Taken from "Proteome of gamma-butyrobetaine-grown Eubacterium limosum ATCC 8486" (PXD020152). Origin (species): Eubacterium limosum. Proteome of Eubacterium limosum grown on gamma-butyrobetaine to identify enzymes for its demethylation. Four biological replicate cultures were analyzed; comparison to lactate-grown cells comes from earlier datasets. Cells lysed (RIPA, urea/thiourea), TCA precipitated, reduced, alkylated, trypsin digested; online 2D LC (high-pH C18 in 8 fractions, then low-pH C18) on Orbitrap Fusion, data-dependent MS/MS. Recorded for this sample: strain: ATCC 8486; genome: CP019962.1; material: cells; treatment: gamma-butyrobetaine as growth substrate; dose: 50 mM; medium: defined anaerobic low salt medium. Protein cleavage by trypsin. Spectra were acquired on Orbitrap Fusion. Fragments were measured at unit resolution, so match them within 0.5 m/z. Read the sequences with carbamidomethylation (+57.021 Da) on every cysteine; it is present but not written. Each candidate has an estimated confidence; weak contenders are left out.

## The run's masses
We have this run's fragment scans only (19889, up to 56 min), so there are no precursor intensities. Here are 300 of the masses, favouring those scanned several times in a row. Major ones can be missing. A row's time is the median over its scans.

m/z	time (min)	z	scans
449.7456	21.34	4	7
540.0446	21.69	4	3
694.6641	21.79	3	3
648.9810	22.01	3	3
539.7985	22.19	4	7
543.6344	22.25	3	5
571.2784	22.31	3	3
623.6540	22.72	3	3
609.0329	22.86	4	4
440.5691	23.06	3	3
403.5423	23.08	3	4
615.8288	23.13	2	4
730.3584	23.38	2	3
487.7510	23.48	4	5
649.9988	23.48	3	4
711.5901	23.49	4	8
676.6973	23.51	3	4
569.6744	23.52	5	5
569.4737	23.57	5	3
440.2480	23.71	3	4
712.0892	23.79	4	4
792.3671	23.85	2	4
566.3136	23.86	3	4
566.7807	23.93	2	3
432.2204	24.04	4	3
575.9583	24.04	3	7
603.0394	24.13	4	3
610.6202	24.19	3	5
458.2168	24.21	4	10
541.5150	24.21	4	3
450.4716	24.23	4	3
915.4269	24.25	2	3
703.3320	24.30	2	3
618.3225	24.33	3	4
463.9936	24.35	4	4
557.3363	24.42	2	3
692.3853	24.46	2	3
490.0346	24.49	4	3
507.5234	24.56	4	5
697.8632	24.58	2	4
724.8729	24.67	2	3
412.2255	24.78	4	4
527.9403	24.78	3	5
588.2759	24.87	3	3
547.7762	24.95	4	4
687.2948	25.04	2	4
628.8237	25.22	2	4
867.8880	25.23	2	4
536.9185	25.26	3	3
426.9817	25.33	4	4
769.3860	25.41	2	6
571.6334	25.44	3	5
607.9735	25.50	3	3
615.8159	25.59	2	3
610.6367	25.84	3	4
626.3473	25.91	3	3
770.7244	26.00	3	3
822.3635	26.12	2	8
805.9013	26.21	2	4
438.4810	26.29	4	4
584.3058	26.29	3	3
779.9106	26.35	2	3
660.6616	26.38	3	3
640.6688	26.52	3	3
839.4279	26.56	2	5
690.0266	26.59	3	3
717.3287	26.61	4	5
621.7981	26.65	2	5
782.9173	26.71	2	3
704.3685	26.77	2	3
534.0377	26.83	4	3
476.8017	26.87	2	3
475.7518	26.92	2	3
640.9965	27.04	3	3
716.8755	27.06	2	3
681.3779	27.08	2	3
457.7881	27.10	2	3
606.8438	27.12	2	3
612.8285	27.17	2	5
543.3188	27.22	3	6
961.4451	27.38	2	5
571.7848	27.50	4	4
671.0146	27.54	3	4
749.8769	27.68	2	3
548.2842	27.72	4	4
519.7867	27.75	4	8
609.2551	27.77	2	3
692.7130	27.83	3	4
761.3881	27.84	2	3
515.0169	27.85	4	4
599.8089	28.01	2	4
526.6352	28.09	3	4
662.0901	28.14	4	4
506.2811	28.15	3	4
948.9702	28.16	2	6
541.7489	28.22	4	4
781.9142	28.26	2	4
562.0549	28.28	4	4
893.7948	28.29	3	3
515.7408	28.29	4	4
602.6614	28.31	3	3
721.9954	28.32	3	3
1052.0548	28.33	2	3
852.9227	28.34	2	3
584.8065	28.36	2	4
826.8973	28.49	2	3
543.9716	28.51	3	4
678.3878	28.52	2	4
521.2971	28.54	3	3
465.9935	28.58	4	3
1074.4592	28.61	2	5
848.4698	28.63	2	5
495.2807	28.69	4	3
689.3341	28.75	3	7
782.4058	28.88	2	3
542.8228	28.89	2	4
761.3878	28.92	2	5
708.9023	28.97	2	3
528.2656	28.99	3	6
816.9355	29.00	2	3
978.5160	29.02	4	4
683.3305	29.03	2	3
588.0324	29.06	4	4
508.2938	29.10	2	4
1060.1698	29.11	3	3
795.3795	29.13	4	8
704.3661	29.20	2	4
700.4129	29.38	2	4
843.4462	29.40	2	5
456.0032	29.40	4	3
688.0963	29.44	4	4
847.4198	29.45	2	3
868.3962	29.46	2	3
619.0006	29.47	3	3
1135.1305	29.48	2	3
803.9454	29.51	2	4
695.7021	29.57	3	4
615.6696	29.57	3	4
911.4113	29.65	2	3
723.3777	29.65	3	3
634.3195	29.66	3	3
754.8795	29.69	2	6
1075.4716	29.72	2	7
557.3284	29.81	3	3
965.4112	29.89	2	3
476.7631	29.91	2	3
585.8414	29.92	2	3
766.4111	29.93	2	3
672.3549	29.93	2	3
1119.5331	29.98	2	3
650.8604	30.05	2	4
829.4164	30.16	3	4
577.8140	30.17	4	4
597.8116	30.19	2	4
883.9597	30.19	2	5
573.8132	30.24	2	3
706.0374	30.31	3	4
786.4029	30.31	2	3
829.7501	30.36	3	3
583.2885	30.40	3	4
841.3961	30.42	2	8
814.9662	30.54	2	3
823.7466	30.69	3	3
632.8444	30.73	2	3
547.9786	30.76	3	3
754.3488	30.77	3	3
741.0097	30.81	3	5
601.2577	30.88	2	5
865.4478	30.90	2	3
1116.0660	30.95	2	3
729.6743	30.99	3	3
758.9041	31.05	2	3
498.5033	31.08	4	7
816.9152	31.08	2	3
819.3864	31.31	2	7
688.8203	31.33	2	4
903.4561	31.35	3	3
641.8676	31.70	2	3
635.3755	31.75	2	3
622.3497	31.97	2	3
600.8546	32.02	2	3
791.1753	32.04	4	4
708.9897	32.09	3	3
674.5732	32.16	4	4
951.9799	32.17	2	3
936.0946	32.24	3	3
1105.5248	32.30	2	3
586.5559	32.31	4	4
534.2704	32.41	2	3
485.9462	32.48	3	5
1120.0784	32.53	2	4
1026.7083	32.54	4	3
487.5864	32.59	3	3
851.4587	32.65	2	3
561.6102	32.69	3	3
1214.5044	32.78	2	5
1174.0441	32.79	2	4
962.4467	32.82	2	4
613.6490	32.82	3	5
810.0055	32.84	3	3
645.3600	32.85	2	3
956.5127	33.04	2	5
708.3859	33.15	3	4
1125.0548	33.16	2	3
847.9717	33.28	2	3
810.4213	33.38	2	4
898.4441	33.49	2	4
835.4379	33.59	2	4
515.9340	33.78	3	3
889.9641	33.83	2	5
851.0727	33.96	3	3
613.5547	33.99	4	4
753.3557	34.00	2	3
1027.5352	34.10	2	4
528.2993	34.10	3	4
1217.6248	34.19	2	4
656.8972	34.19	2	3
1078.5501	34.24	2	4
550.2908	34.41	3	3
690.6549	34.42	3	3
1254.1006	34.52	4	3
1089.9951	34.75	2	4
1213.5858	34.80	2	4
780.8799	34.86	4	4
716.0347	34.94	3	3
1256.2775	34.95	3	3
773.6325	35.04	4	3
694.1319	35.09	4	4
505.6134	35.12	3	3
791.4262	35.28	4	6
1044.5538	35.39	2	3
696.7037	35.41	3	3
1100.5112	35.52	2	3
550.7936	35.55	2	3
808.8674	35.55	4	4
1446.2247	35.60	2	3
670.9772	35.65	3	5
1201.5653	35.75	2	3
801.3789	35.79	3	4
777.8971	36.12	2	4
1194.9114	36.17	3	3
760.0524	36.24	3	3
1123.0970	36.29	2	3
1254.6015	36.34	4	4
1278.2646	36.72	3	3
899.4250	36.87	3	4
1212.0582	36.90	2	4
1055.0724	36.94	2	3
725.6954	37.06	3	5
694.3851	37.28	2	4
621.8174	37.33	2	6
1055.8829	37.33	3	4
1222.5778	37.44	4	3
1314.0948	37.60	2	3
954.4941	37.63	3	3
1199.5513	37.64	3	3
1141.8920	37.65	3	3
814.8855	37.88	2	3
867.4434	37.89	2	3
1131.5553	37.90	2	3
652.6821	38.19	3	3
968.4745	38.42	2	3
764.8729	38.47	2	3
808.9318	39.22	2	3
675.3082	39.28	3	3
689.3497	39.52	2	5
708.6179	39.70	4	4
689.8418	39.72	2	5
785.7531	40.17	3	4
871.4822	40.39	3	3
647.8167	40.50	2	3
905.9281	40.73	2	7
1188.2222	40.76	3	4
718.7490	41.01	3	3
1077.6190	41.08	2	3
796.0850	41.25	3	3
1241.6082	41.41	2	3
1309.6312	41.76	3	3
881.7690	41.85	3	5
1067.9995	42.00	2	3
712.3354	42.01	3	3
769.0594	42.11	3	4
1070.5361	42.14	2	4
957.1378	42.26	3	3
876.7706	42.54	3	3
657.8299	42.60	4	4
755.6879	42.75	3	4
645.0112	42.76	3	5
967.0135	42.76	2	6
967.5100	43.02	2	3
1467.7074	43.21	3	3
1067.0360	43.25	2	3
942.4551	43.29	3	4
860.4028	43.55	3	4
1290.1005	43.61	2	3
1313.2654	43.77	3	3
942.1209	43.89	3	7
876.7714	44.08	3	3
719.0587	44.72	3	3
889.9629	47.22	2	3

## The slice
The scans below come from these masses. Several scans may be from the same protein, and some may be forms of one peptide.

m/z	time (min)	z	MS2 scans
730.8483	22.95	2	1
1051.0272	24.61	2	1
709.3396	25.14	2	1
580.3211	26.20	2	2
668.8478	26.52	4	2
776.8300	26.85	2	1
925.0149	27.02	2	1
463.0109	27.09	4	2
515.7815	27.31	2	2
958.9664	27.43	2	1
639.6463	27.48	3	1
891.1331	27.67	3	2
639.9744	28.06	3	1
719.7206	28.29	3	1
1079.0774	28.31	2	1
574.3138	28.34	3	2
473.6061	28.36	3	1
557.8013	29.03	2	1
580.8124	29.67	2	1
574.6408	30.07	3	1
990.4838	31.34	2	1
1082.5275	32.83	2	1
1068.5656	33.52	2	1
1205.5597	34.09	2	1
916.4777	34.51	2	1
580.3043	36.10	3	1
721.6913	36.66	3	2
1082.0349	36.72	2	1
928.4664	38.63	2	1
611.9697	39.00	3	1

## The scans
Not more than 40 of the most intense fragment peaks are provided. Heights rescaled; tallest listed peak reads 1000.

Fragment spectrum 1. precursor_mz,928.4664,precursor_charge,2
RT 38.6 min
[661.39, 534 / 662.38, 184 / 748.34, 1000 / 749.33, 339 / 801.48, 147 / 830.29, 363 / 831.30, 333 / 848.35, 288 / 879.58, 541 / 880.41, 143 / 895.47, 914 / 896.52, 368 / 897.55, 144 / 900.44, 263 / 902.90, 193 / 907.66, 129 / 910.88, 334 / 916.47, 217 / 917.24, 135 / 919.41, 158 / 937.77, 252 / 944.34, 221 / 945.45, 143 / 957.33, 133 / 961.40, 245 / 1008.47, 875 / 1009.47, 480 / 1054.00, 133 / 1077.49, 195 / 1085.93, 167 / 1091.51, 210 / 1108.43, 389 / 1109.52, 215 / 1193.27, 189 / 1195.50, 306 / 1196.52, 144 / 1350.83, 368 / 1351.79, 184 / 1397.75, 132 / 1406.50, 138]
Assignments:
661.39,y5
748.34,y6 +S
895.47,y7 +F
1008.47,y8 +I
1350.83,y11 +DNI
848.35,b7
961.40,b8 +I
1108.43,b9 +F
1195.50,b10 +S
830.29,b7-18
944.34,b8-17
1091.51,b9-17
919.41,precursor-18^2
662.38,y5 isotope
749.33,y6 isotope
896.52,y7 isotope
945.45,b8-17 isotope
1009.47,y8 isotope
1109.52,b9 isotope
1196.52,b10 isotope
1351.79,y11 isotope
Call: EYNVDNIIFSPEFLR
Probability: 0.90
Runners-up: none
Protein: UDP-glucose 6-dehydrogenase (B2M23_07255, A0AAC9QTH5)

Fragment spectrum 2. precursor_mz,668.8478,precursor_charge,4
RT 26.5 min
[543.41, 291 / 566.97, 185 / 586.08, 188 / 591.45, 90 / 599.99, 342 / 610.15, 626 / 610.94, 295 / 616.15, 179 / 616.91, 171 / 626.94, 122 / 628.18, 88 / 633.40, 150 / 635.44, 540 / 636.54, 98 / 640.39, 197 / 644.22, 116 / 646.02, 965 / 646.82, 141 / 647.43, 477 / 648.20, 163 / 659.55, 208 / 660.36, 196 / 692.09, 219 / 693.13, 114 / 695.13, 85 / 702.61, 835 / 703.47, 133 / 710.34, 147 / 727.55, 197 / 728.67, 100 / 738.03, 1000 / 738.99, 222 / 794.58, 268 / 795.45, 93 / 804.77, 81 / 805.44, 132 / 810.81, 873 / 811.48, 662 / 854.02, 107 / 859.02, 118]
Assignments:
646.02,y11^2
702.61,y12^2 +L
738.03,y13^2 +A
794.58,y14^2 +I
859.02,y15^2 +E
810.81,y21^3
599.99,b10^2
635.44,b11^2 +A
692.09,b12^2 +L
727.55,b13^2 +A
543.41,b9^2 or a5
Call: LESLKQEQEIALASQN(deam)DIKEQEK
Probability: 0.50
Runners-up: LESLKQEQEIALASQNDIKEQ(deam)EK, 0.20; LESLKQEQEIALASQ(deam)NDIKEQEK, 0.20; something unlisted, 0.10
The doubt is over which residue is modified.
Protein: Peptidoglycan DD-metalloendopeptidase family protein (B2M23_18130, A0AAC9W4N0)

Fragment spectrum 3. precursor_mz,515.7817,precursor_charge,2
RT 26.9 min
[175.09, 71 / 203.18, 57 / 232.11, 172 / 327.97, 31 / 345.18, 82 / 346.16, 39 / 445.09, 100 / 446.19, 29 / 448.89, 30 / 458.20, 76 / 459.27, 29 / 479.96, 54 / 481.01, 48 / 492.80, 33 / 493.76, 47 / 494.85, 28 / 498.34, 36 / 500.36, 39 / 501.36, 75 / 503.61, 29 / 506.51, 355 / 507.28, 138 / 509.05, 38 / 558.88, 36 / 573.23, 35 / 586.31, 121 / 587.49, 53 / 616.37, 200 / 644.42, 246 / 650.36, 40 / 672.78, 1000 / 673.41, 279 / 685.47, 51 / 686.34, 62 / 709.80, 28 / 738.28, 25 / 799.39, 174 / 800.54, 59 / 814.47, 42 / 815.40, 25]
Assignments:
175.09,y1 +R
232.11,y2 +G
345.18,y3 +L
586.31,y5 +QI
685.47,y6 +V
814.47,y7 +E
445.09,b4
573.23,b5 +Q
686.34,b6 +I
799.39,b7 +L
506.51,precursor-18^2
446.19,b4 isotope
587.49,y5 isotope
800.54,b7 isotope
815.40,y7 isotope
Call: DTEVQILGR
Probability: 0.99
Runners-up: none
Protein: LexA repressor (lexA, A0AAC9QWZ5)

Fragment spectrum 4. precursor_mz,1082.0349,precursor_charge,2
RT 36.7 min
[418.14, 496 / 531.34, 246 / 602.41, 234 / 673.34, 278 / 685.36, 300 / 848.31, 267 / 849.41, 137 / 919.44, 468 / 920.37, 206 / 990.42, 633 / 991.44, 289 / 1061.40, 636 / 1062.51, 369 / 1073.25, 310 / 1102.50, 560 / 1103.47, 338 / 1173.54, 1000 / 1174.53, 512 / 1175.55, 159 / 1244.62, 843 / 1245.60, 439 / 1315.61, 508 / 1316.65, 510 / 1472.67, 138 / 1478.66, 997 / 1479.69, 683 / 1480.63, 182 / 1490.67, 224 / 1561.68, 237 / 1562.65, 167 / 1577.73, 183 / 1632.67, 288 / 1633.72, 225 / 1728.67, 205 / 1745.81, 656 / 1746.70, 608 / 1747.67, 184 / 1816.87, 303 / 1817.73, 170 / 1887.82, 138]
Assignments:
418.14,y4
531.34,y5 +I
602.41,y6 +A
673.34,y7 +A
1102.50,y11
1173.54,y12 +A
1244.62,y13 +A
1315.61,y14 +A
1478.66,y15 +Y
1577.73,y16 +V
685.36,b7
848.31,b8 +Y
919.44,b9 +A
990.42,b10 +A
1061.40,b11 +A
1490.67,b15
1561.68,b16 +A
1632.67,b17 +A
1745.81,b18 +I
1816.87,b19 +A
1887.82,b20 +A
1472.67,b15-18
1728.67,b18-17
1073.25,precursor-18^2
849.41,b8 isotope
920.37,b9 isotope
991.44,b10 isotope
1062.51,b11 isotope
1103.47,y11 isotope
1174.53,y12 isotope
1245.60,y13 isotope
1316.65,y14 isotope
1479.69,y15 isotope
1562.65,b16 isotope
1633.72,b17 isotope
1746.70,b18 isotope
1817.73,b19 isotope
Call: ADAEQAVYAAADNSLAAIAAEK
Probability: 0.99
Runners-up: none
Protein: Peptidoglycan DD-metalloendopeptidase family protein (B2M23_18130, A0AAC9W4N0)

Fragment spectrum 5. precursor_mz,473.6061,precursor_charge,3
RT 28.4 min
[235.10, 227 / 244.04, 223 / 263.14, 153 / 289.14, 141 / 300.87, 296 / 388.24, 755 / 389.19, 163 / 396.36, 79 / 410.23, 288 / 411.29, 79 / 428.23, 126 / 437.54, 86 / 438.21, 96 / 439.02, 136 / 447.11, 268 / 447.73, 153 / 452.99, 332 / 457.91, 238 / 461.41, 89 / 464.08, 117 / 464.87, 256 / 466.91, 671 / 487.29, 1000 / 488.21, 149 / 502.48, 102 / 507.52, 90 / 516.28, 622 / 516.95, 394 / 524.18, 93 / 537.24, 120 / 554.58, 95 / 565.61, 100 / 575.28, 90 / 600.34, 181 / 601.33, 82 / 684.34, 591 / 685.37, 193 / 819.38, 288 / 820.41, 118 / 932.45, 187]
Assignments:
289.14,y2 +NR
388.24,y3 +V
487.29,y4 +V
600.34,y5 +I
300.87,y5^2
819.38,b7
410.23,b7^2
932.45,b8 +I
466.91,b8^2
516.28,b9^2 +V
457.91,b8-18^2
389.19,y3 isotope
488.21,y4 isotope
601.33,y5 isotope
820.41,b7 isotope
Call: FKELSDVIVVNR
Probability: 0.90
Runners-up: none
Protein: UDP-glucose 6-dehydrogenase (B2M23_07255, A0AAC9QTH5)

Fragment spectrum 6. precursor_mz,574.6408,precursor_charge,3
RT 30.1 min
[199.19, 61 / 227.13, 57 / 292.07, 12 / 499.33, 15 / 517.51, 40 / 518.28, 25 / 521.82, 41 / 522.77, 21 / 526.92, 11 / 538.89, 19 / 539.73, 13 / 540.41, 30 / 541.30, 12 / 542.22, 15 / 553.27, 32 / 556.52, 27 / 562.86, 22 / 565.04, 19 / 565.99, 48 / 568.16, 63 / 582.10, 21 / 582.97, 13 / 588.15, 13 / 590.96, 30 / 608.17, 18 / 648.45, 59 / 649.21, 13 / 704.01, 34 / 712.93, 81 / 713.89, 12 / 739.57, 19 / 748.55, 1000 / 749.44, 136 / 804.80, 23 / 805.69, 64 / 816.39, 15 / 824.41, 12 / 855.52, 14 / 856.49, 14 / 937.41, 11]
Assignments:
590.96,y10^2
648.45,y11^2 +N(deam)
712.93,y12^2 +E
748.55,y13^2 +A
804.80,y14^2 +L
227.13,b2 +LL
704.01,y12-18^2
199.19,a2
Call: LLAEN(deam)QHVLDELQAK
Probability: 0.80
Runners-up: LLAENQ(deam)HVLDELQAK, 0.20
The doubt is over which residue is modified.
Protein: Peptidoglycan DD-metalloendopeptidase family protein (B2M23_18130, A0AAC9W4N0)

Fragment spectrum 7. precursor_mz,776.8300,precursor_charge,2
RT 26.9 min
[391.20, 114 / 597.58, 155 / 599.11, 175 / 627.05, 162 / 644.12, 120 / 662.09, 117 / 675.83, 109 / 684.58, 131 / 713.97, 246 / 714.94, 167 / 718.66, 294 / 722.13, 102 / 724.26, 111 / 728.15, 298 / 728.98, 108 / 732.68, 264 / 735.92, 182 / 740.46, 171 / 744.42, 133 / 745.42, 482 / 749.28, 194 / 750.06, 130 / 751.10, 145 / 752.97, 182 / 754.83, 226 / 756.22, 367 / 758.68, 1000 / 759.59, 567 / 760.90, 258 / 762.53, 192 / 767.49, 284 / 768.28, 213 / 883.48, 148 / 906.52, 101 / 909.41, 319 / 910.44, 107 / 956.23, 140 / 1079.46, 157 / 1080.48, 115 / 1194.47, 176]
Assignments:
391.20,y3 +TDR
909.41,y7
1079.46,y9 +GL
1194.47,y10 +D
644.12,b6
756.22,b7-17
910.44,y7 isotope
1080.48,y9 isotope
Call: DNEDGLENFQTDR
Probability: 0.90
Runners-up: none
Protein: LexA repressor (lexA, A0AAC9QWZ5)

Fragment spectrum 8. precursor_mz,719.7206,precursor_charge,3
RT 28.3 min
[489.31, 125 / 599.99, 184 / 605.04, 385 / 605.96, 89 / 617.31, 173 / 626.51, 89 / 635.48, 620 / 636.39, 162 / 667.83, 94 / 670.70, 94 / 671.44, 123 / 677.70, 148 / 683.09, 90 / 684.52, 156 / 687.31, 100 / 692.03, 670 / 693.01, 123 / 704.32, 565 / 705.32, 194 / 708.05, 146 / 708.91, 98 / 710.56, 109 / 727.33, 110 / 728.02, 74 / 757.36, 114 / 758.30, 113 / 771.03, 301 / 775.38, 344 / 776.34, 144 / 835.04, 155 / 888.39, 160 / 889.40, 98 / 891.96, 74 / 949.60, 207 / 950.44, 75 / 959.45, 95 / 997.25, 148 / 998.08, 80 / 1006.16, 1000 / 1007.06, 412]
Assignments:
489.31,y4
617.31,y5 +Q
704.32,y6 +S
775.38,y7 +A
888.39,y8 +L
959.45,y9 +A
599.99,b10^2
635.48,b11^2 +A
692.03,b12^2 +L
727.33,b13^2 +A
771.03,b14^2 +S
835.04,b15^2 +Q
891.96,b16^2 +N
1006.16,b18^2 +DI
687.31,y6-17
757.36,y7-18
626.51,b11-18^2
671.44,a6
705.32,y6 isotope
776.34,y7 isotope
889.40,y8 isotope
Call: LESLKQEQEIALASQNDIK
Probability: 0.99
Runners-up: none
Protein: Peptidoglycan DD-metalloendopeptidase family protein (B2M23_18130, A0AAC9W4N0)

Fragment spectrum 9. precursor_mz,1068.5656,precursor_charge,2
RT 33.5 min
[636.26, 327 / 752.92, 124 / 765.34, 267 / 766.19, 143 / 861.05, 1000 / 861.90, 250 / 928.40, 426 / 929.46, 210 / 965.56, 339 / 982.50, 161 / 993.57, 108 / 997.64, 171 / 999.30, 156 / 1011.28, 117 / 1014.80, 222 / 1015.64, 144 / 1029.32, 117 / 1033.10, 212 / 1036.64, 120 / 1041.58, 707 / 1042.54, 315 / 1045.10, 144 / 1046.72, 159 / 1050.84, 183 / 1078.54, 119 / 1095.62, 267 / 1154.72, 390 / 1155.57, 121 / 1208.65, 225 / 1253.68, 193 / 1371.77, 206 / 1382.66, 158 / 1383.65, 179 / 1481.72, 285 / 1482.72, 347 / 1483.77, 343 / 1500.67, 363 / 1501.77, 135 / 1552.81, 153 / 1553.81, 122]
Assignments:
636.26,y5
765.34,y6 +E
928.40,y7 +Y
1041.58,y8 +I
1154.72,y9 +I
1253.68,y10 +V
1382.66,y11 +E
1552.81,y13 +GI
982.50,b9
1095.62,b10 +I
1208.65,b11 +I
1371.77,b12 +Y
1500.67,b13 +E
1078.54,b10-17
1482.72,b13-18
766.19,y6 isotope
929.46,y7 isotope
1042.54,y8 isotope
1155.57,y9 isotope
1483.77,b13-18 isotope
1501.77,b13 isotope
1553.81,y13 isotope
Call: IINNEGIEVIIYEPTYQK
Probability: 0.90
Runners-up: none
Protein: UDP-glucose 6-dehydrogenase (B2M23_07255, A0AAC9QTH5)

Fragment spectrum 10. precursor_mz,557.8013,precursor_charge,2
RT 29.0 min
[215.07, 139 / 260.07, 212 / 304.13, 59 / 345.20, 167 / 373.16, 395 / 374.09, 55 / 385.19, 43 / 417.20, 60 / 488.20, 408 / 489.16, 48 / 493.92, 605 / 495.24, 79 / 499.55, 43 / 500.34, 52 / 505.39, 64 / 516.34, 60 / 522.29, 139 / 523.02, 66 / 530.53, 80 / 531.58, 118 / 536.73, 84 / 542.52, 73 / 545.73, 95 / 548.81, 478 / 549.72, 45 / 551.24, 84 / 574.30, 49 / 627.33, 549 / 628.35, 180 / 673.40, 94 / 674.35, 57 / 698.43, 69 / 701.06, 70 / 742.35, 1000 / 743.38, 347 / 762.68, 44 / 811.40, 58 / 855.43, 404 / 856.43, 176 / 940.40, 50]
Assignments:
304.13,y2 +ER
417.20,y3 +I
627.33,y5 +PI
742.35,y6 +D
855.43,y7 +I
493.92,y8^2 +M
260.07,b3 +GAM
373.16,b4 +I
488.20,b5 +D
698.43,b7 +PI
811.40,b8 +I
940.40,b9 +E
345.20,a4
548.81,precursor-18^2
374.09,b4 isotope
489.16,b5 isotope
628.35,y5 isotope
743.38,y6 isotope
856.43,y7 isotope
Call: GAMIDPIIER
Probability: 0.99
Runners-up: none
Protein: ATP phosphoribosyltransferase (hisG, A0AAC9QSL6)

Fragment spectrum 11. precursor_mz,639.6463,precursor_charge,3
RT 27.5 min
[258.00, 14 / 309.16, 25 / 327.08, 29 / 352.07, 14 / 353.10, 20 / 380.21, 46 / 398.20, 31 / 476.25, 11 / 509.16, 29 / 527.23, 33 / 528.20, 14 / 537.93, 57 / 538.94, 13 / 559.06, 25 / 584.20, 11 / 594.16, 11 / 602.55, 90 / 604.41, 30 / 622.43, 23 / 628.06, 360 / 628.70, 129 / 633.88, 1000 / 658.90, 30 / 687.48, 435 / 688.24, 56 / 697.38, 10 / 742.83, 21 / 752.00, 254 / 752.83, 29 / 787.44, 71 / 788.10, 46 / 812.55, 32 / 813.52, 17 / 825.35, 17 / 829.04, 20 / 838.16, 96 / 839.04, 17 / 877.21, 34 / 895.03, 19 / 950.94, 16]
Assignments:
604.41,y5
537.93,y9^2
602.55,y10^2 +E
658.90,y11^2 +I
687.48,y12^2 +G
752.00,y13^2 +E
787.44,y14^2 +A
838.16,y15^2 +T
559.06,y15^3
742.83,y13-18^2
829.04,y15-18^2
327.08,b3-17
398.20,b4-17
527.23,b5-17
812.55,b15-18^2
633.88,precursor-18^3
528.20,b5-17 isotope
Call: QNTAEGIENEINKAEEK
Probability: 0.99
Runners-up: none
Protein: Peptidoglycan DD-metalloendopeptidase family protein (B2M23_18130, A0AAC9W4N0)

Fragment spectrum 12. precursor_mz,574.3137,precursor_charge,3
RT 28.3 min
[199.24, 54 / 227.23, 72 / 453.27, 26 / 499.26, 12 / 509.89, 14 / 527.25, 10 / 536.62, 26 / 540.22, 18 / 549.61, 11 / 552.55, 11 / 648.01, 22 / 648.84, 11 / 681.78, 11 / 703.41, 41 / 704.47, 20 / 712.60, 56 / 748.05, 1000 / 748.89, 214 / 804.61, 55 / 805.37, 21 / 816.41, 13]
Assignments:
703.41,y6
648.01,y11^2
712.60,y12^2 +E
748.05,y13^2 +A
804.61,y14^2 +L
536.62,y14^3
227.23,b2 +LL
453.27,b8^2
199.24,a2
704.47,y6 isotope
Call: LLAENQHVLDELQAK
Probability: 0.99
Runners-up: none
Protein: Peptidoglycan DD-metalloendopeptidase family protein (B2M23_18130, A0AAC9W4N0)

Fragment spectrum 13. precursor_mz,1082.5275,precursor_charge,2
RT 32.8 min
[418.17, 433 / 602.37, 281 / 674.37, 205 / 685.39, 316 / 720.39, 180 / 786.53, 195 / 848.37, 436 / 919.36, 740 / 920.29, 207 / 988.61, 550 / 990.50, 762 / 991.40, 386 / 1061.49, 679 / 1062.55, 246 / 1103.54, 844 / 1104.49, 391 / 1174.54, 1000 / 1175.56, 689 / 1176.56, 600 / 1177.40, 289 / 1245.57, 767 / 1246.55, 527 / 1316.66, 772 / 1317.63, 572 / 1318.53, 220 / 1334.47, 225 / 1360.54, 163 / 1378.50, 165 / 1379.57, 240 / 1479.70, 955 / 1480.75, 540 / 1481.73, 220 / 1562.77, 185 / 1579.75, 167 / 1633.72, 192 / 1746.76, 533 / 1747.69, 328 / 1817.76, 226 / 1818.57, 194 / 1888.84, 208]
Relative to scan 4, this peptide measures about 0.99 Da heavier. The peaks in common include that scan's b7, b8, b9, b10, b11, y4 and y6.
Assignments:
418.17,y4
602.37,y6 +AI
786.53,y8 +LA
988.61,y10 +N(deam)S
1103.54,y11 +D
1174.54,y12 +A
1245.57,y13 +A
1316.66,y14 +A
1479.70,y15 +Y
685.39,b7
848.37,b8 +Y
919.36,b9 +A
990.50,b10 +A
1061.49,b11 +A
1378.50,b14 +DN(deam)S
1562.77,b16 +LA
1633.72,b17 +A
1746.76,b18 +I
1817.76,b19 +A
1888.84,b20 +A
1360.54,b14-18
920.29,b9 isotope
991.40,b10 isotope
1062.55,b11 isotope
1104.49,y11 isotope
1175.56,y12 isotope
1246.55,y13 isotope
1317.63,y14 isotope
1480.75,y15 isotope
1747.69,b18 isotope
1818.57,b19 isotope
Call: ADAEQAVYAAADN(deam)SLAAIAAEK
Probability: 0.90
Runners-up: none
Protein: Peptidoglycan DD-metalloendopeptidase family protein (B2M23_18130, A0AAC9W4N0)

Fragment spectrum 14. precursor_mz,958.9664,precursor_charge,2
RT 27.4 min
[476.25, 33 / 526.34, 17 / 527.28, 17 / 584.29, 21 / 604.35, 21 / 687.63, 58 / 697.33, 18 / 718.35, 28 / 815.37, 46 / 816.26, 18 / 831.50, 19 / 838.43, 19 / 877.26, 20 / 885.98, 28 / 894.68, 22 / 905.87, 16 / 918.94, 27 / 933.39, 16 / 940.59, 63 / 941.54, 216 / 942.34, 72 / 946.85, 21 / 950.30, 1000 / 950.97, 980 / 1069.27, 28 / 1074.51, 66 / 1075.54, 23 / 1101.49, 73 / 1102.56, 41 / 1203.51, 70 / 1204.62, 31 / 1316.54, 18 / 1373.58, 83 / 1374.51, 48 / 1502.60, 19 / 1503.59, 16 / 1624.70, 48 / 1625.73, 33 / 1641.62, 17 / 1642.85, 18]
Assignments:
476.25,y4
604.35,y5 +K
718.35,y6 +N
831.50,y7 +I
1074.51,y9 +NE
1203.51,y10 +E
1373.58,y12 +GI
584.29,b6-17
697.33,b7-17
1069.27,b10-17
1624.70,b15-17
815.37,a8
950.30,precursor-18^2
1075.54,y9 isotope
1204.62,y10 isotope
1374.51,y12 isotope
1625.73,b15-17 isotope
Call: QNTAEGIENEINKAEEK
Probability: 0.99
Runners-up: none
Protein: Peptidoglycan DD-metalloendopeptidase family protein (B2M23_18130, A0AAC9W4N0)

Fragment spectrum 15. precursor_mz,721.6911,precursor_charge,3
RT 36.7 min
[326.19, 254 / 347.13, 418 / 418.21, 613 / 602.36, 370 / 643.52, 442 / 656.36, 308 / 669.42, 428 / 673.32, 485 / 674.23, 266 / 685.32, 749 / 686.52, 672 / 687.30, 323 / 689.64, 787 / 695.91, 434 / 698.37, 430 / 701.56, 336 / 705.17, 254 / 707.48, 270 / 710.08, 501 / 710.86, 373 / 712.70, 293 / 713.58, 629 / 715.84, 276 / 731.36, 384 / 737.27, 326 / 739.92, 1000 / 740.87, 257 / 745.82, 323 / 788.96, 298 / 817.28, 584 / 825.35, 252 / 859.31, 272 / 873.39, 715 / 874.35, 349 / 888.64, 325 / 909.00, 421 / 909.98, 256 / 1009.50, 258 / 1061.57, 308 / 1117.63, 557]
Same neutral mass as scan 4, at another charge and at about the same time. The peaks in common include scan 4's b7, b11, y4, y6 and y7.
Assignments:
347.13,y3 +AEK
418.21,y4 +A
602.36,y6 +AI
673.32,y7 +A
739.92,y15^2
825.35,y17^2 +AV
685.32,b7
1061.57,b11
689.64,b14^2 +DNS
745.82,b15^2 +L
817.28,b17^2 +AA
909.00,b19^2 +IA
873.39,y9 or b18^2
715.84,precursor-18^3
674.23,y7 isotope
Call: ADAEQAVYAAADNSLAAIAAEK
Probability: 0.90
Runners-up: none
Protein: Peptidoglycan DD-metalloendopeptidase family protein (B2M23_18130, A0AAC9W4N0)

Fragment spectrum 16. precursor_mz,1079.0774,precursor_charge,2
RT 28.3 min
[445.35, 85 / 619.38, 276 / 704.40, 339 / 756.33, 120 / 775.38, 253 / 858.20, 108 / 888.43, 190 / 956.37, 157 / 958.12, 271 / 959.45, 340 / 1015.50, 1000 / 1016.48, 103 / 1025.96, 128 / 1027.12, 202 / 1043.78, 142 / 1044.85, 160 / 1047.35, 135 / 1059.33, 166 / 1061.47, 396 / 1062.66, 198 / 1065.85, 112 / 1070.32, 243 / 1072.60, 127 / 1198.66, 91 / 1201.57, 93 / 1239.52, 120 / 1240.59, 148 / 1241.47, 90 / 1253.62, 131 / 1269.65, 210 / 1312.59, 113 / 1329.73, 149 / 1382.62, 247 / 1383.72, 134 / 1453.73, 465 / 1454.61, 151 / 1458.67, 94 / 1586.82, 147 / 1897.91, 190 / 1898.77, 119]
Same neutral mass as scan 8, in a different charge state and at about the same time. Shared peaks include that scan's y6, y7, y8 and y9.
Assignments:
704.40,y6
775.38,y7 +A
888.43,y8 +L
959.45,y9 +A
1072.60,y10 +I
1201.57,y11 +E
1329.73,y12 +Q
1458.67,y13 +E
1586.82,y14 +Q
858.20,y15^2 +K
958.12,y17^2 +SL
956.37,b8
1198.66,b10 +EI
1269.65,b11 +A
1382.62,b12 +L
1453.73,b13 +A
1897.91,b17
1312.59,y12-17
1070.32,precursor-18^2
1383.72,b12 isotope
1454.61,b13 isotope
1898.77,b17 isotope
Call: LESLKQEQEIALASQNDIK
Probability: 0.99
Runners-up: none
Protein: Peptidoglycan DD-metalloendopeptidase family protein (B2M23_18130, A0AAC9W4N0)

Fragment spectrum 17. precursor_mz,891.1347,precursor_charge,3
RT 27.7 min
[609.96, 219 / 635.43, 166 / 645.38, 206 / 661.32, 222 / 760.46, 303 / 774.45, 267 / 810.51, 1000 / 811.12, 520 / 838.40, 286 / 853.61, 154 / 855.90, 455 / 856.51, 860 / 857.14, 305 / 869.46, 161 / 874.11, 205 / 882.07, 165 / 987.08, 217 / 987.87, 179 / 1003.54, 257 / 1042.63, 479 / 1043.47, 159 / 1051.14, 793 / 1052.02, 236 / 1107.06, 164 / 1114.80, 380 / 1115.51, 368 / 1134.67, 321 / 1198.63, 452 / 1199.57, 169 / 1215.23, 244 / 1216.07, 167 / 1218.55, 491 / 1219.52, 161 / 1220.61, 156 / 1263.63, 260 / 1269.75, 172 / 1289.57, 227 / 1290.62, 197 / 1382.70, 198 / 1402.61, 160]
Compared with scan 16, the neutral mass is about 514.24 Da heavier. The peaks in common include that scan's b11 and b12. Moved by the same mass, divided by the ion's charge: that scan's y6 to 1218.55 (y10 here), y7 to 1289.57 (y11 here), y8 to 1402.61 (y12 here), y17^2 to 1215.23 (y21^2 here).
Assignments:
661.32,y5
774.45,y6 +I
1003.54,y8 +ND
1218.55,y10 +SQ
1289.57,y11 +A
645.38,y11^2
1402.61,y12 +L
987.08,y17^2
1051.14,y18^2 +Q
1114.80,y19^2 +K
1215.23,y21^2 +SL
853.61,y22^3 +E
1269.75,b11
635.43,b11^2
1382.70,b12 +L
1134.67,b20^2
1263.63,b22^2 +QE
810.51,y21^3 or b7-18
1198.63,b10 or b21^2
1219.52,y10 isotope
1290.62,y11 isotope
Call: LESLKQEQEIALASQNDIKEQEK
Probability: 0.99
Runners-up: none
Protein: Peptidoglycan DD-metalloendopeptidase family protein (B2M23_18130, A0AAC9W4N0)

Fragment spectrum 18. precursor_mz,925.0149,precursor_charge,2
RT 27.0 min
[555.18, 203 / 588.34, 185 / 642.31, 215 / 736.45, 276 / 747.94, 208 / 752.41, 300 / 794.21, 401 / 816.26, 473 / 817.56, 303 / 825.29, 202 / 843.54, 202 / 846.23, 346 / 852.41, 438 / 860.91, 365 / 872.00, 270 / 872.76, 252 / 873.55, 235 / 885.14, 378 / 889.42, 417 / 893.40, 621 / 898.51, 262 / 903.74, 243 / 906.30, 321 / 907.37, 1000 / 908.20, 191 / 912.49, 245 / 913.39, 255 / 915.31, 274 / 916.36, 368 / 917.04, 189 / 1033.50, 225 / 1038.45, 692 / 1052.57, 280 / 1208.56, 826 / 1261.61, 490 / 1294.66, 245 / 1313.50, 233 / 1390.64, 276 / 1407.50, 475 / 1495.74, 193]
Assignments:
588.34,y5
816.26,y7 +LD
915.31,y8 +V
1052.57,y9 +H
1294.66,y11 +NQ
747.94,y13^2 +AE
860.91,y15^2 +LL
555.18,b5
1033.50,b9
1261.61,b11 +LD
1390.64,b12 +E
752.41,b13^2 +L
898.51,y8-17
Call: KLLAENQHVLDELQAK
Probability: 0.99
Runners-up: none
Protein: Peptidoglycan DD-metalloendopeptidase family protein (B2M23_18130, A0AAC9W4N0)

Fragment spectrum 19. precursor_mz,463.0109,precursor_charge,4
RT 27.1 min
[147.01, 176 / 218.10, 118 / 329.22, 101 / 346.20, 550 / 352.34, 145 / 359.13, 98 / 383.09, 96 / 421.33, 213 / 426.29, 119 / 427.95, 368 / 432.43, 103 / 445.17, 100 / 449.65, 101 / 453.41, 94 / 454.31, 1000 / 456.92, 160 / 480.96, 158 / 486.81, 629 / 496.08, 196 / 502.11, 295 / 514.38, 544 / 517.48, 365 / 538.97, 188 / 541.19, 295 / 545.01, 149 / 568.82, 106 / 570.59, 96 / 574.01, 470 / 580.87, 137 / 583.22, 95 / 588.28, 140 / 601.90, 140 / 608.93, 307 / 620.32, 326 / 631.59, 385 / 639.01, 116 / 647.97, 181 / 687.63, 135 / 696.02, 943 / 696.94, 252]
Assignments:
147.01,y1 +K
218.10,y2 +A
346.20,y3 +Q
588.28,y5 +EL
352.34,y6^2 +D
647.97,y11^2
432.43,y11^3
426.29,b4
517.48,b9^2
574.01,b10^2 +L
383.09,b10^3
631.59,b11^2 +D
696.02,b12^2 +E
502.11,b13^3 +L
329.22,y3-17
Call: KLLAENQHVLDELQAK
Probability: 0.99
Runners-up: none
Protein: Peptidoglycan DD-metalloendopeptidase family protein (B2M23_18130, A0AAC9W4N0)

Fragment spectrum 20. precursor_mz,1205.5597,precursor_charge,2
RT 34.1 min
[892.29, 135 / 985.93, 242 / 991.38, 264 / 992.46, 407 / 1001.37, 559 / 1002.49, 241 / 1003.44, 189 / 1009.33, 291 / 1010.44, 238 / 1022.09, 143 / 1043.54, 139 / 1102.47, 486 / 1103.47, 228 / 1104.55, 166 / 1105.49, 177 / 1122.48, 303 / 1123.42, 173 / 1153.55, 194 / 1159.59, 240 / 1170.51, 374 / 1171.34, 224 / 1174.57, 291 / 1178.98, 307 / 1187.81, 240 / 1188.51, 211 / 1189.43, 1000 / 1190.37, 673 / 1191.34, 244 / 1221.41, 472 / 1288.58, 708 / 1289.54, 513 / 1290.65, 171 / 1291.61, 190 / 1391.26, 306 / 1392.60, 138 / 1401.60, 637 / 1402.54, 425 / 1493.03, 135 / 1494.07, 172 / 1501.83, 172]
Assignments:
1001.37,y8
1102.47,y9 +T
1189.43,y10 +S
1288.58,y11 +V
1401.60,y12 +I
1009.33,b9
1122.48,b10 +I
1221.41,b11 +V
892.29,b8-18
991.38,b9-18
1392.60,b13-17
1105.49,y19^2 or b10-17
1002.49,y8 isotope
1010.44,b9 isotope
1103.47,y9 isotope
1123.42,b10 isotope
1190.37,y10 isotope
1289.54,y11 isotope
1402.54,y12 isotope
Call: EAFDNADFVIVSTPTNYSYEK
Probability: 0.90
Runners-up: none
Protein: UDP-glucose 6-dehydrogenase (B2M23_07255, A0AAC9QTH5)

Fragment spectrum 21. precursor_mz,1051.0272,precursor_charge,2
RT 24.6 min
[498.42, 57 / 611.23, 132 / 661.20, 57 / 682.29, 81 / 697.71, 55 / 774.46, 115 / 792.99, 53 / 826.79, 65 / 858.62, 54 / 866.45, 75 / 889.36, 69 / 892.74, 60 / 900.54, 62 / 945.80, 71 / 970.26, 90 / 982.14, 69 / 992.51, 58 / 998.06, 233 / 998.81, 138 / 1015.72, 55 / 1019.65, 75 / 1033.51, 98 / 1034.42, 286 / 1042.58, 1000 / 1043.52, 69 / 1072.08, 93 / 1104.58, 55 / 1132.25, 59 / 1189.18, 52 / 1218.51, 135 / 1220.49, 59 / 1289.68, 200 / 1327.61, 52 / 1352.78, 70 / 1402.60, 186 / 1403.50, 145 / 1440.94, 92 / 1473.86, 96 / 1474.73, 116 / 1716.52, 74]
Compared with scan 17, this peptide measures about 570.34 Da lighter. Recurring here: scan 17's y5, y6, y10, y11 and y12.
Assignments:
661.20,y5
774.46,y6 +I
889.36,y7 +D
1218.51,y10 +SQN
1289.68,y11 +A
1402.60,y12 +L
1473.86,y13 +A
858.62,y15^2 +EI
970.26,b9
1327.61,b12 +QND
1440.94,b13 +I
611.23,b5-17
682.29,b6-17
866.45,b8-17
1403.50,y12 isotope
Call: QEQEIALASQNDIKEQEK
Probability: 0.99
Runners-up: none
Protein: Peptidoglycan DD-metalloendopeptidase family protein (B2M23_18130, A0AAC9W4N0)

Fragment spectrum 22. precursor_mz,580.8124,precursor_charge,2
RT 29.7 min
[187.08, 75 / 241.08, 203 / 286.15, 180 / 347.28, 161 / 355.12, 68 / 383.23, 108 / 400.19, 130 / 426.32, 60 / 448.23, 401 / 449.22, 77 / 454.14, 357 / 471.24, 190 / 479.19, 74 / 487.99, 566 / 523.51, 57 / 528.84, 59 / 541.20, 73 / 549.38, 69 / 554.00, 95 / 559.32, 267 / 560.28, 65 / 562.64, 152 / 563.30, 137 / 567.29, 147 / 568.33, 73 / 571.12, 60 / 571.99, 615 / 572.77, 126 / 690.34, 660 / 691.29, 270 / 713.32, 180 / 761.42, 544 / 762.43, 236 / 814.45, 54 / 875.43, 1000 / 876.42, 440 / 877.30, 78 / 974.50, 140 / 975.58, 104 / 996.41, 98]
Assignments:
347.28,y3 +TVK
448.23,y4 +T
690.34,y6 +LE
761.42,y7 +A
875.43,y8 +N
974.50,y9 +V
487.99,y9^2
523.51,y10^2 +A
187.08,b2 +N(deam)A
286.15,b3 +V
400.19,b4 +N
471.24,b5 +A
713.32,b7 +LE
814.45,b8 +T
559.32,y5-18
383.23,b4-17
454.14,b5-17
567.29,b6-17
996.41,b10-18
571.99,precursor-18^2
449.22,y4 isotope
568.33,b6-17 isotope
691.29,y6 isotope
762.43,y7 isotope
876.42,y8 isotope
975.58,y9 isotope
Call: N(deam)AVNALETTVK
Probability: 0.95
Runners-up: none
Protein: Peptidoglycan DD-metalloendopeptidase family protein (B2M23_18130, A0AAC9W4N0)

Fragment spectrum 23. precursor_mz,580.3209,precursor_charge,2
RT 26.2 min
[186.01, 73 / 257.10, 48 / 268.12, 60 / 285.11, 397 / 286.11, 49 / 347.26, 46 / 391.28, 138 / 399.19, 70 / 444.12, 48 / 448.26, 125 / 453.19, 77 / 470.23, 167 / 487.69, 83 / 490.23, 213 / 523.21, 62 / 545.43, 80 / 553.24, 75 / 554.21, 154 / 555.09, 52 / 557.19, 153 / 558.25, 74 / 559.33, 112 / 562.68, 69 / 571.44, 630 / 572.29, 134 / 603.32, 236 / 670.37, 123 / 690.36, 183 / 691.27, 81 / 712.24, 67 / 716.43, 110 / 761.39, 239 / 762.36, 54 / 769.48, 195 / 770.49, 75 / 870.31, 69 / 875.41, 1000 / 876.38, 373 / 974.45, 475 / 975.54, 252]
Against scan 22, this peptide measures about 0.98 Da lighter. Shared peaks include scan 22's y3, y4, y6, y7, y8, y9, y9^2 and y10^2.
Assignments:
347.26,y3 +TVK
448.26,y4 +T
690.36,y6 +LE
761.39,y7 +A
875.41,y8 +N
974.45,y9 +V
487.69,y9^2
523.21,y10^2 +A
186.01,b2 +NA
285.11,b3 +V
399.19,b4 +N
470.23,b5 +A
712.24,b7 +LE
559.33,y5-18
268.12,b3-17
453.19,b5-17
257.10,a3
571.44,precursor-18^2
691.27,y6 isotope
762.36,y7 isotope
876.38,y8 isotope
975.54,y9 isotope
Call: NAVNALETTVK
Probability: 0.99
Runners-up: none
Protein: Peptidoglycan DD-metalloendopeptidase family protein (B2M23_18130, A0AAC9W4N0)

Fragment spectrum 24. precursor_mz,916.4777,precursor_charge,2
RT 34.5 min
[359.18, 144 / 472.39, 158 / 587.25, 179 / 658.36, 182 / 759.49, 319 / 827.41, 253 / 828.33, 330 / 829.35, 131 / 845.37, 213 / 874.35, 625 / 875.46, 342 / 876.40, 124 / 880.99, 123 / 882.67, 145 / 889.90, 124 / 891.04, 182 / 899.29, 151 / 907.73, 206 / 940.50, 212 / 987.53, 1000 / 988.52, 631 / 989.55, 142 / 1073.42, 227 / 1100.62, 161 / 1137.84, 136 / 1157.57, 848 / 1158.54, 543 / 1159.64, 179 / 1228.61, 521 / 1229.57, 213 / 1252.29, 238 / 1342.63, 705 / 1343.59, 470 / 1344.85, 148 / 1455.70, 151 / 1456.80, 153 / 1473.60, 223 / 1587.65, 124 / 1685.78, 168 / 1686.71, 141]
Assignments:
359.18,y3 +IVK
472.39,y4 +I
759.49,y7 +GDD
874.35,y8 +D
987.53,y9 +L
1100.62,y10 +I
1157.57,y11 +G
1228.61,y12 +A
1342.63,y13 +N
1455.70,y14 +I
845.37,b9
1073.42,b11 +LD
1473.60,b15
1685.78,b17 +IV
658.36,b7-17
827.41,b9-18
940.50,b10-18
587.25,y5 or b6-17
828.33,b9-17 or y16-18^2
907.73,precursor-18^2
875.46,y8 isotope
988.52,y9 isotope
1158.54,y11 isotope
1229.57,y12 isotope
1343.59,y13 isotope
1686.71,b17 isotope
Call: GTSMINAGILDGDDIIVK
Probability: 0.99
Runners-up: none
Protein: LexA repressor (lexA, A0AAC9QWZ5)

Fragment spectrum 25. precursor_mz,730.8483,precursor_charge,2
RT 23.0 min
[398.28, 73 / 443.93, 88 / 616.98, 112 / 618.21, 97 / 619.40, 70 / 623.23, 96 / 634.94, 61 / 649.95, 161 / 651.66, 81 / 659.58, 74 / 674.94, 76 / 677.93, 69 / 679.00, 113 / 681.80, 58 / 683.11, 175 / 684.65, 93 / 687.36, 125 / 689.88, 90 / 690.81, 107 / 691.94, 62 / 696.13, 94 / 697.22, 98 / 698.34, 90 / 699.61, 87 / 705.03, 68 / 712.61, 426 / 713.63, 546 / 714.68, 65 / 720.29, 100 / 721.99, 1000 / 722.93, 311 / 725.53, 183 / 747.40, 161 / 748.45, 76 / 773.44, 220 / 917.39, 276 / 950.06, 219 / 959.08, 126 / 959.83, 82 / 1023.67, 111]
Assignments:
747.40,y6
917.39,y8 +GI
398.28,b4-17
697.22,b7-17
721.99,precursor-18^2
748.45,y6 isotope
Call: QNTAEGIENEIN(deam)K
Probability: 0.25
Runners-up: QNTAEGIEN(deam)EINK, 0.20; something unlisted, 0.55
The doubt is over which residue is modified.
Protein: Peptidoglycan DD-metalloendopeptidase family protein (B2M23_18130, A0AAC9W4N0), if the peptide is right

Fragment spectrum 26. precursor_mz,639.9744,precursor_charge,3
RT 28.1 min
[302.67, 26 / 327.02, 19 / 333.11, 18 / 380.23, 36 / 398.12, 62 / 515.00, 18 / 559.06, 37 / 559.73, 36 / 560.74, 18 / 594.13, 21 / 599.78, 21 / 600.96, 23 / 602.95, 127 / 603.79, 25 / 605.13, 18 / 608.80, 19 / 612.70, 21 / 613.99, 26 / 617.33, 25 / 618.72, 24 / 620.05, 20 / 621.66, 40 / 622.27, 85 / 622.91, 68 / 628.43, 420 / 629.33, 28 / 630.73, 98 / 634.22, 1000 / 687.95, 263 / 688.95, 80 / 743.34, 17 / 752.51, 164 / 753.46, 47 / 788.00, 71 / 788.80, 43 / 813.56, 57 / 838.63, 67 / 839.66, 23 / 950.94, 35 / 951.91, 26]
Assignments:
302.67,y5^2
602.95,y10^2
687.95,y12^2 +GI
752.51,y13^2 +E
788.00,y14^2 +A
838.63,y15^2 +T
398.12,b4-17
634.22,precursor-18^3
Call: QNTAEGIENEIN(deam)KAEEK
Probability: 0.45
Runners-up: QNTAEGIEN(deam)EINKAEEK, 0.40; something unlisted, 0.15
The doubt is over which residue is modified.
Protein: Peptidoglycan DD-metalloendopeptidase family protein (B2M23_18130, A0AAC9W4N0)

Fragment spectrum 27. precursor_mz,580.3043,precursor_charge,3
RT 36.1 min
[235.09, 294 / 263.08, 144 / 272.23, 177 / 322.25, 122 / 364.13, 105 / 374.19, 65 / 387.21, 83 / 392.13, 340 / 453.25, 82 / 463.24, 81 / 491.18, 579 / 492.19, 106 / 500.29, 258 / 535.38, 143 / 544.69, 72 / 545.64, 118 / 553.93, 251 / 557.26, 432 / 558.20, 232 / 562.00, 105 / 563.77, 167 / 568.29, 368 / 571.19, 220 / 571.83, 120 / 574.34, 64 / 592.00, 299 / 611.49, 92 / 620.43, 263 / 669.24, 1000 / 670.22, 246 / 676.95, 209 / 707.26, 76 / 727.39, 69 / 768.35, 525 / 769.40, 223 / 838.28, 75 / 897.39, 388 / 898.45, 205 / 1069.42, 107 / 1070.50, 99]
Assignments:
272.23,y2 +PR
387.21,y3 +D
500.29,y4 +L
557.26,y5 +G
727.39,y7 +GI
364.13,y7^2
1069.42,b10
535.38,b10^2
592.00,b11^2 +I
620.43,b12^2 +G
676.95,b13^2 +L
838.28,y8-18
611.49,b12-18^2
574.34,precursor-18^3
Call: ELNANDIIEGIGLDPR
Probability: 0.90
Runners-up: none
Protein: UDP-glucose 6-dehydrogenase (B2M23_07255, A0AAC9QTH5)

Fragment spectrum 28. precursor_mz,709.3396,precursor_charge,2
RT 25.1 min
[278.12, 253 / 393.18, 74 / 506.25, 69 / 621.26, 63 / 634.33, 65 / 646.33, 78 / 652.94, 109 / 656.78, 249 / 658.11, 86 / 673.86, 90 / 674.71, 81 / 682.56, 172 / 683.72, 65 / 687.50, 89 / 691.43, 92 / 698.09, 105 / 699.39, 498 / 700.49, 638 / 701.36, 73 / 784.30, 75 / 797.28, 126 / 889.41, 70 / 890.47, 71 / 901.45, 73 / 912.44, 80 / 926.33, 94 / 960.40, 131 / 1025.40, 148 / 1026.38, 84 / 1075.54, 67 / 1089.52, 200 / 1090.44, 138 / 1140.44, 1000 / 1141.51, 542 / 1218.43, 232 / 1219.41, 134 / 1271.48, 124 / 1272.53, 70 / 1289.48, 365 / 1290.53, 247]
Assignments:
278.12,y2 +MK
393.18,y3 +D
506.25,y4 +I
634.33,y5 +Q
797.28,y6 +Y
926.33,y7 +E
1089.52,y8 +Y
1218.43,y9 +E
1289.48,y10 +A
621.26,b5
784.30,b6 +Y
912.44,b7 +Q
1025.40,b8 +I
1140.44,b9 +D
1271.48,b10 +M
700.49,precursor-18^2
1026.38,b8 isotope
1090.44,y8 isotope
1141.51,b9 isotope
1219.41,y9 isotope
1290.53,y10 isotope
Call: KAEYEYQIDMK
Probability: 0.99
Runners-up: none
Protein: Peptidoglycan DD-metalloendopeptidase family protein (B2M23_18130, A0AAC9W4N0)

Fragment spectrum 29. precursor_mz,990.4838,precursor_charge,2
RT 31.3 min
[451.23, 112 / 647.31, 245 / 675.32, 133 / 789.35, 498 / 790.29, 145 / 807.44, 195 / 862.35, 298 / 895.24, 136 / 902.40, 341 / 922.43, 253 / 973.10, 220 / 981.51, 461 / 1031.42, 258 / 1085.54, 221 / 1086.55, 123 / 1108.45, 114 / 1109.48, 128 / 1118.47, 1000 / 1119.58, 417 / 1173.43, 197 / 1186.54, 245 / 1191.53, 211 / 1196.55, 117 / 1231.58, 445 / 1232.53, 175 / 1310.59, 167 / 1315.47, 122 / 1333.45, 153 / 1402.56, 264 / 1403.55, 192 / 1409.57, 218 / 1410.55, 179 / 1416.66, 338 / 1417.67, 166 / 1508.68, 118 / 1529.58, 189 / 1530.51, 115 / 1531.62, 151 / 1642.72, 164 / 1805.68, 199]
Assignments:
675.32,y6
789.35,y7 +N
902.40,y8 +I
1031.42,y9 +E
1118.47,y10 +S
1231.58,y11 +I
1416.66,y13 +GQ
1531.62,y14 +D
862.35,b8
1191.53,b11 +SEI
1173.43,b11-18
981.51,precursor-18^2
790.29,y7 isotope
1119.58,y10 isotope
1232.53,y11 isotope
1417.67,y13 isotope
Call: VN(deam)SFDGQISEINTNLEAK
Probability: 0.80
Runners-up: something unlisted, 0.20
Protein: Peptidoglycan DD-metalloendopeptidase family protein (B2M23_18130, A0AAC9W4N0), if the peptide is right

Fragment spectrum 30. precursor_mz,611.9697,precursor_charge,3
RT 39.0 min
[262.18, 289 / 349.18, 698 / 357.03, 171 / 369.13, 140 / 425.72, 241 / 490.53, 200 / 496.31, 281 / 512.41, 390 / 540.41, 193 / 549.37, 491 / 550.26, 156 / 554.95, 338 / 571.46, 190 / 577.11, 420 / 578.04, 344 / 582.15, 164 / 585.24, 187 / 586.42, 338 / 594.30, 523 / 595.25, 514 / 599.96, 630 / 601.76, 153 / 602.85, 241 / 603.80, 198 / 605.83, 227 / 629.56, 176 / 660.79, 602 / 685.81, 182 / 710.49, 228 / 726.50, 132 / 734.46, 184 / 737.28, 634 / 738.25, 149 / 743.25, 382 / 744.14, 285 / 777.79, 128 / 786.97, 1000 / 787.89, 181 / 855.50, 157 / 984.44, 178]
Assignments:
262.18,y2 +SR
349.18,y3 +S
577.11,y5 +DI
737.28,y6 +C
369.13,y6^2
425.72,y7^2 +I
490.53,y8^2 +E
554.95,y9^2 +E
660.79,y11^2 +VL
710.49,y12^2 +V
726.50,b7
855.50,b8 +E
984.44,b9 +E
549.37,b10^2 +I
629.56,b11^2 +C
743.25,b13^2 +DI
786.97,b14^2 +S
496.31,b5-18
540.41,b10-18^2
734.46,b13-18^2
585.24,a6
738.25,y6 isotope
Call: EN(deam)GLVVLEEICDISSR
Probability: 0.90
Runners-up: none
Protein: ATP phosphoribosyltransferase (hisG, A0AAC9QSL6)

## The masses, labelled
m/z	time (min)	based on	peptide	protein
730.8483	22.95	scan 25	QNTAEGIENEIN(deam)K (only a guess)	Peptidoglycan DD-metalloendopeptidase family protein (A0AAC9W4N0), if the peptide is right
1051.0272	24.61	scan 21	QEQEIALASQNDIKEQEK	Peptidoglycan DD-metalloendopeptidase family protein (A0AAC9W4N0)
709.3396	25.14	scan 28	KAEYEYQIDMK	Peptidoglycan DD-metalloendopeptidase family protein (A0AAC9W4N0)
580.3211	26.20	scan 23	NAVNALETTVK	Peptidoglycan DD-metalloendopeptidase family protein (A0AAC9W4N0)
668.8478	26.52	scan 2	LESLKQEQEIALASQN(deam)DIKEQEK (site uncertain)	Peptidoglycan DD-metalloendopeptidase family protein (A0AAC9W4N0)
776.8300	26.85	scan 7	DNEDGLENFQTDR	lexA
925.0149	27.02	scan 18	KLLAENQHVLDELQAK	Peptidoglycan DD-metalloendopeptidase family protein (A0AAC9W4N0)
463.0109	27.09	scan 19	KLLAENQHVLDELQAK	Peptidoglycan DD-metalloendopeptidase family protein (A0AAC9W4N0)
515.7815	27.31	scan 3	DTEVQILGR	lexA
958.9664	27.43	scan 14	QNTAEGIENEINKAEEK	Peptidoglycan DD-metalloendopeptidase family protein (A0AAC9W4N0)
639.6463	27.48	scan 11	QNTAEGIENEINKAEEK	Peptidoglycan DD-metalloendopeptidase family protein (A0AAC9W4N0)
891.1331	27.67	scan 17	LESLKQEQEIALASQNDIKEQEK	Peptidoglycan DD-metalloendopeptidase family protein (A0AAC9W4N0)
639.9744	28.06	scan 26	QNTAEGIENEIN(deam)KAEEK (site uncertain)	Peptidoglycan DD-metalloendopeptidase family protein (A0AAC9W4N0)
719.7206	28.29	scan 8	LESLKQEQEIALASQNDIK	Peptidoglycan DD-metalloendopeptidase family protein (A0AAC9W4N0)
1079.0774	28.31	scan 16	LESLKQEQEIALASQNDIK	Peptidoglycan DD-metalloendopeptidase family protein (A0AAC9W4N0)
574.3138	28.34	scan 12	LLAENQHVLDELQAK	Peptidoglycan DD-metalloendopeptidase family protein (A0AAC9W4N0)
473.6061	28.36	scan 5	FKELSDVIVVNR	UDP-glucose 6-dehydrogenase (A0AAC9QTH5)
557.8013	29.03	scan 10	GAMIDPIIER	hisG
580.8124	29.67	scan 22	N(deam)AVNALETTVK	Peptidoglycan DD-metalloendopeptidase family protein (A0AAC9W4N0)
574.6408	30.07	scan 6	LLAEN(deam)QHVLDELQAK (site uncertain)	Peptidoglycan DD-metalloendopeptidase family protein (A0AAC9W4N0)
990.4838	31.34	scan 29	VN(deam)SFDGQISEINTNLEAK (uncertain)	Peptidoglycan DD-metalloendopeptidase family protein (A0AAC9W4N0), if the peptide is right
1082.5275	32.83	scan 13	ADAEQAVYAAADN(deam)SLAAIAAEK	Peptidoglycan DD-metalloendopeptidase family protein (A0AAC9W4N0)
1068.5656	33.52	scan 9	IINNEGIEVIIYEPTYQK	UDP-glucose 6-dehydrogenase (A0AAC9QTH5)
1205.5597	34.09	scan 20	EAFDNADFVIVSTPTNYSYEK	UDP-glucose 6-dehydrogenase (A0AAC9QTH5)
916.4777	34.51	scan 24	GTSMINAGILDGDDIIVK	lexA
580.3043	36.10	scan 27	ELNANDIIEGIGLDPR	UDP-glucose 6-dehydrogenase (A0AAC9QTH5)
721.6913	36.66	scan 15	ADAEQAVYAAADNSLAAIAAEK	Peptidoglycan DD-metalloendopeptidase family protein (A0AAC9W4N0)
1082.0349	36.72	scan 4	ADAEQAVYAAADNSLAAIAAEK	Peptidoglycan DD-metalloendopeptidase family protein (A0AAC9W4N0)
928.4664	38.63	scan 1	EYNVDNIIFSPEFLR	UDP-glucose 6-dehydrogenase (A0AAC9QTH5)
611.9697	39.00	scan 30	EN(deam)GLVVLEEICDISSR	hisG

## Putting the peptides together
- Scans 1, 5, 9, 20 and 27: 5 peptides of UDP-glucose 6-dehydrogenase (B2M23_07255, A0AAC9QTH5). These scans cover residues 69-89, 130-144, 222-237, 324-341 and 356-367 of its 388 residues.
- Scans 2, 4, 6, 8, 11, 12, 13, 14, 15, 16, 17, 18, 19, 21, 22, 23, 26 and 28: 9 peptides of Peptidoglycan DD-metalloendopeptidase family protein (B2M23_18130, A0AAC9W4N0). These scans cover residues 43-70, 157-167 and 183-243 of its 424 residues. Scans 25 and 29 may belong here too.
- Scans 3, 7 and 24: 3 peptides of LexA repressor (lexA, A0AAC9QWZ5). These scans cover residues 73-85, 131-148 and 197-205 of its 213 residues.
- Scans 10 and 30: 2 peptides of ATP phosphoribosyltransferase (hisG, A0AAC9QSL6). These scans cover residues 165-180 and 192-201 of its 209 residues.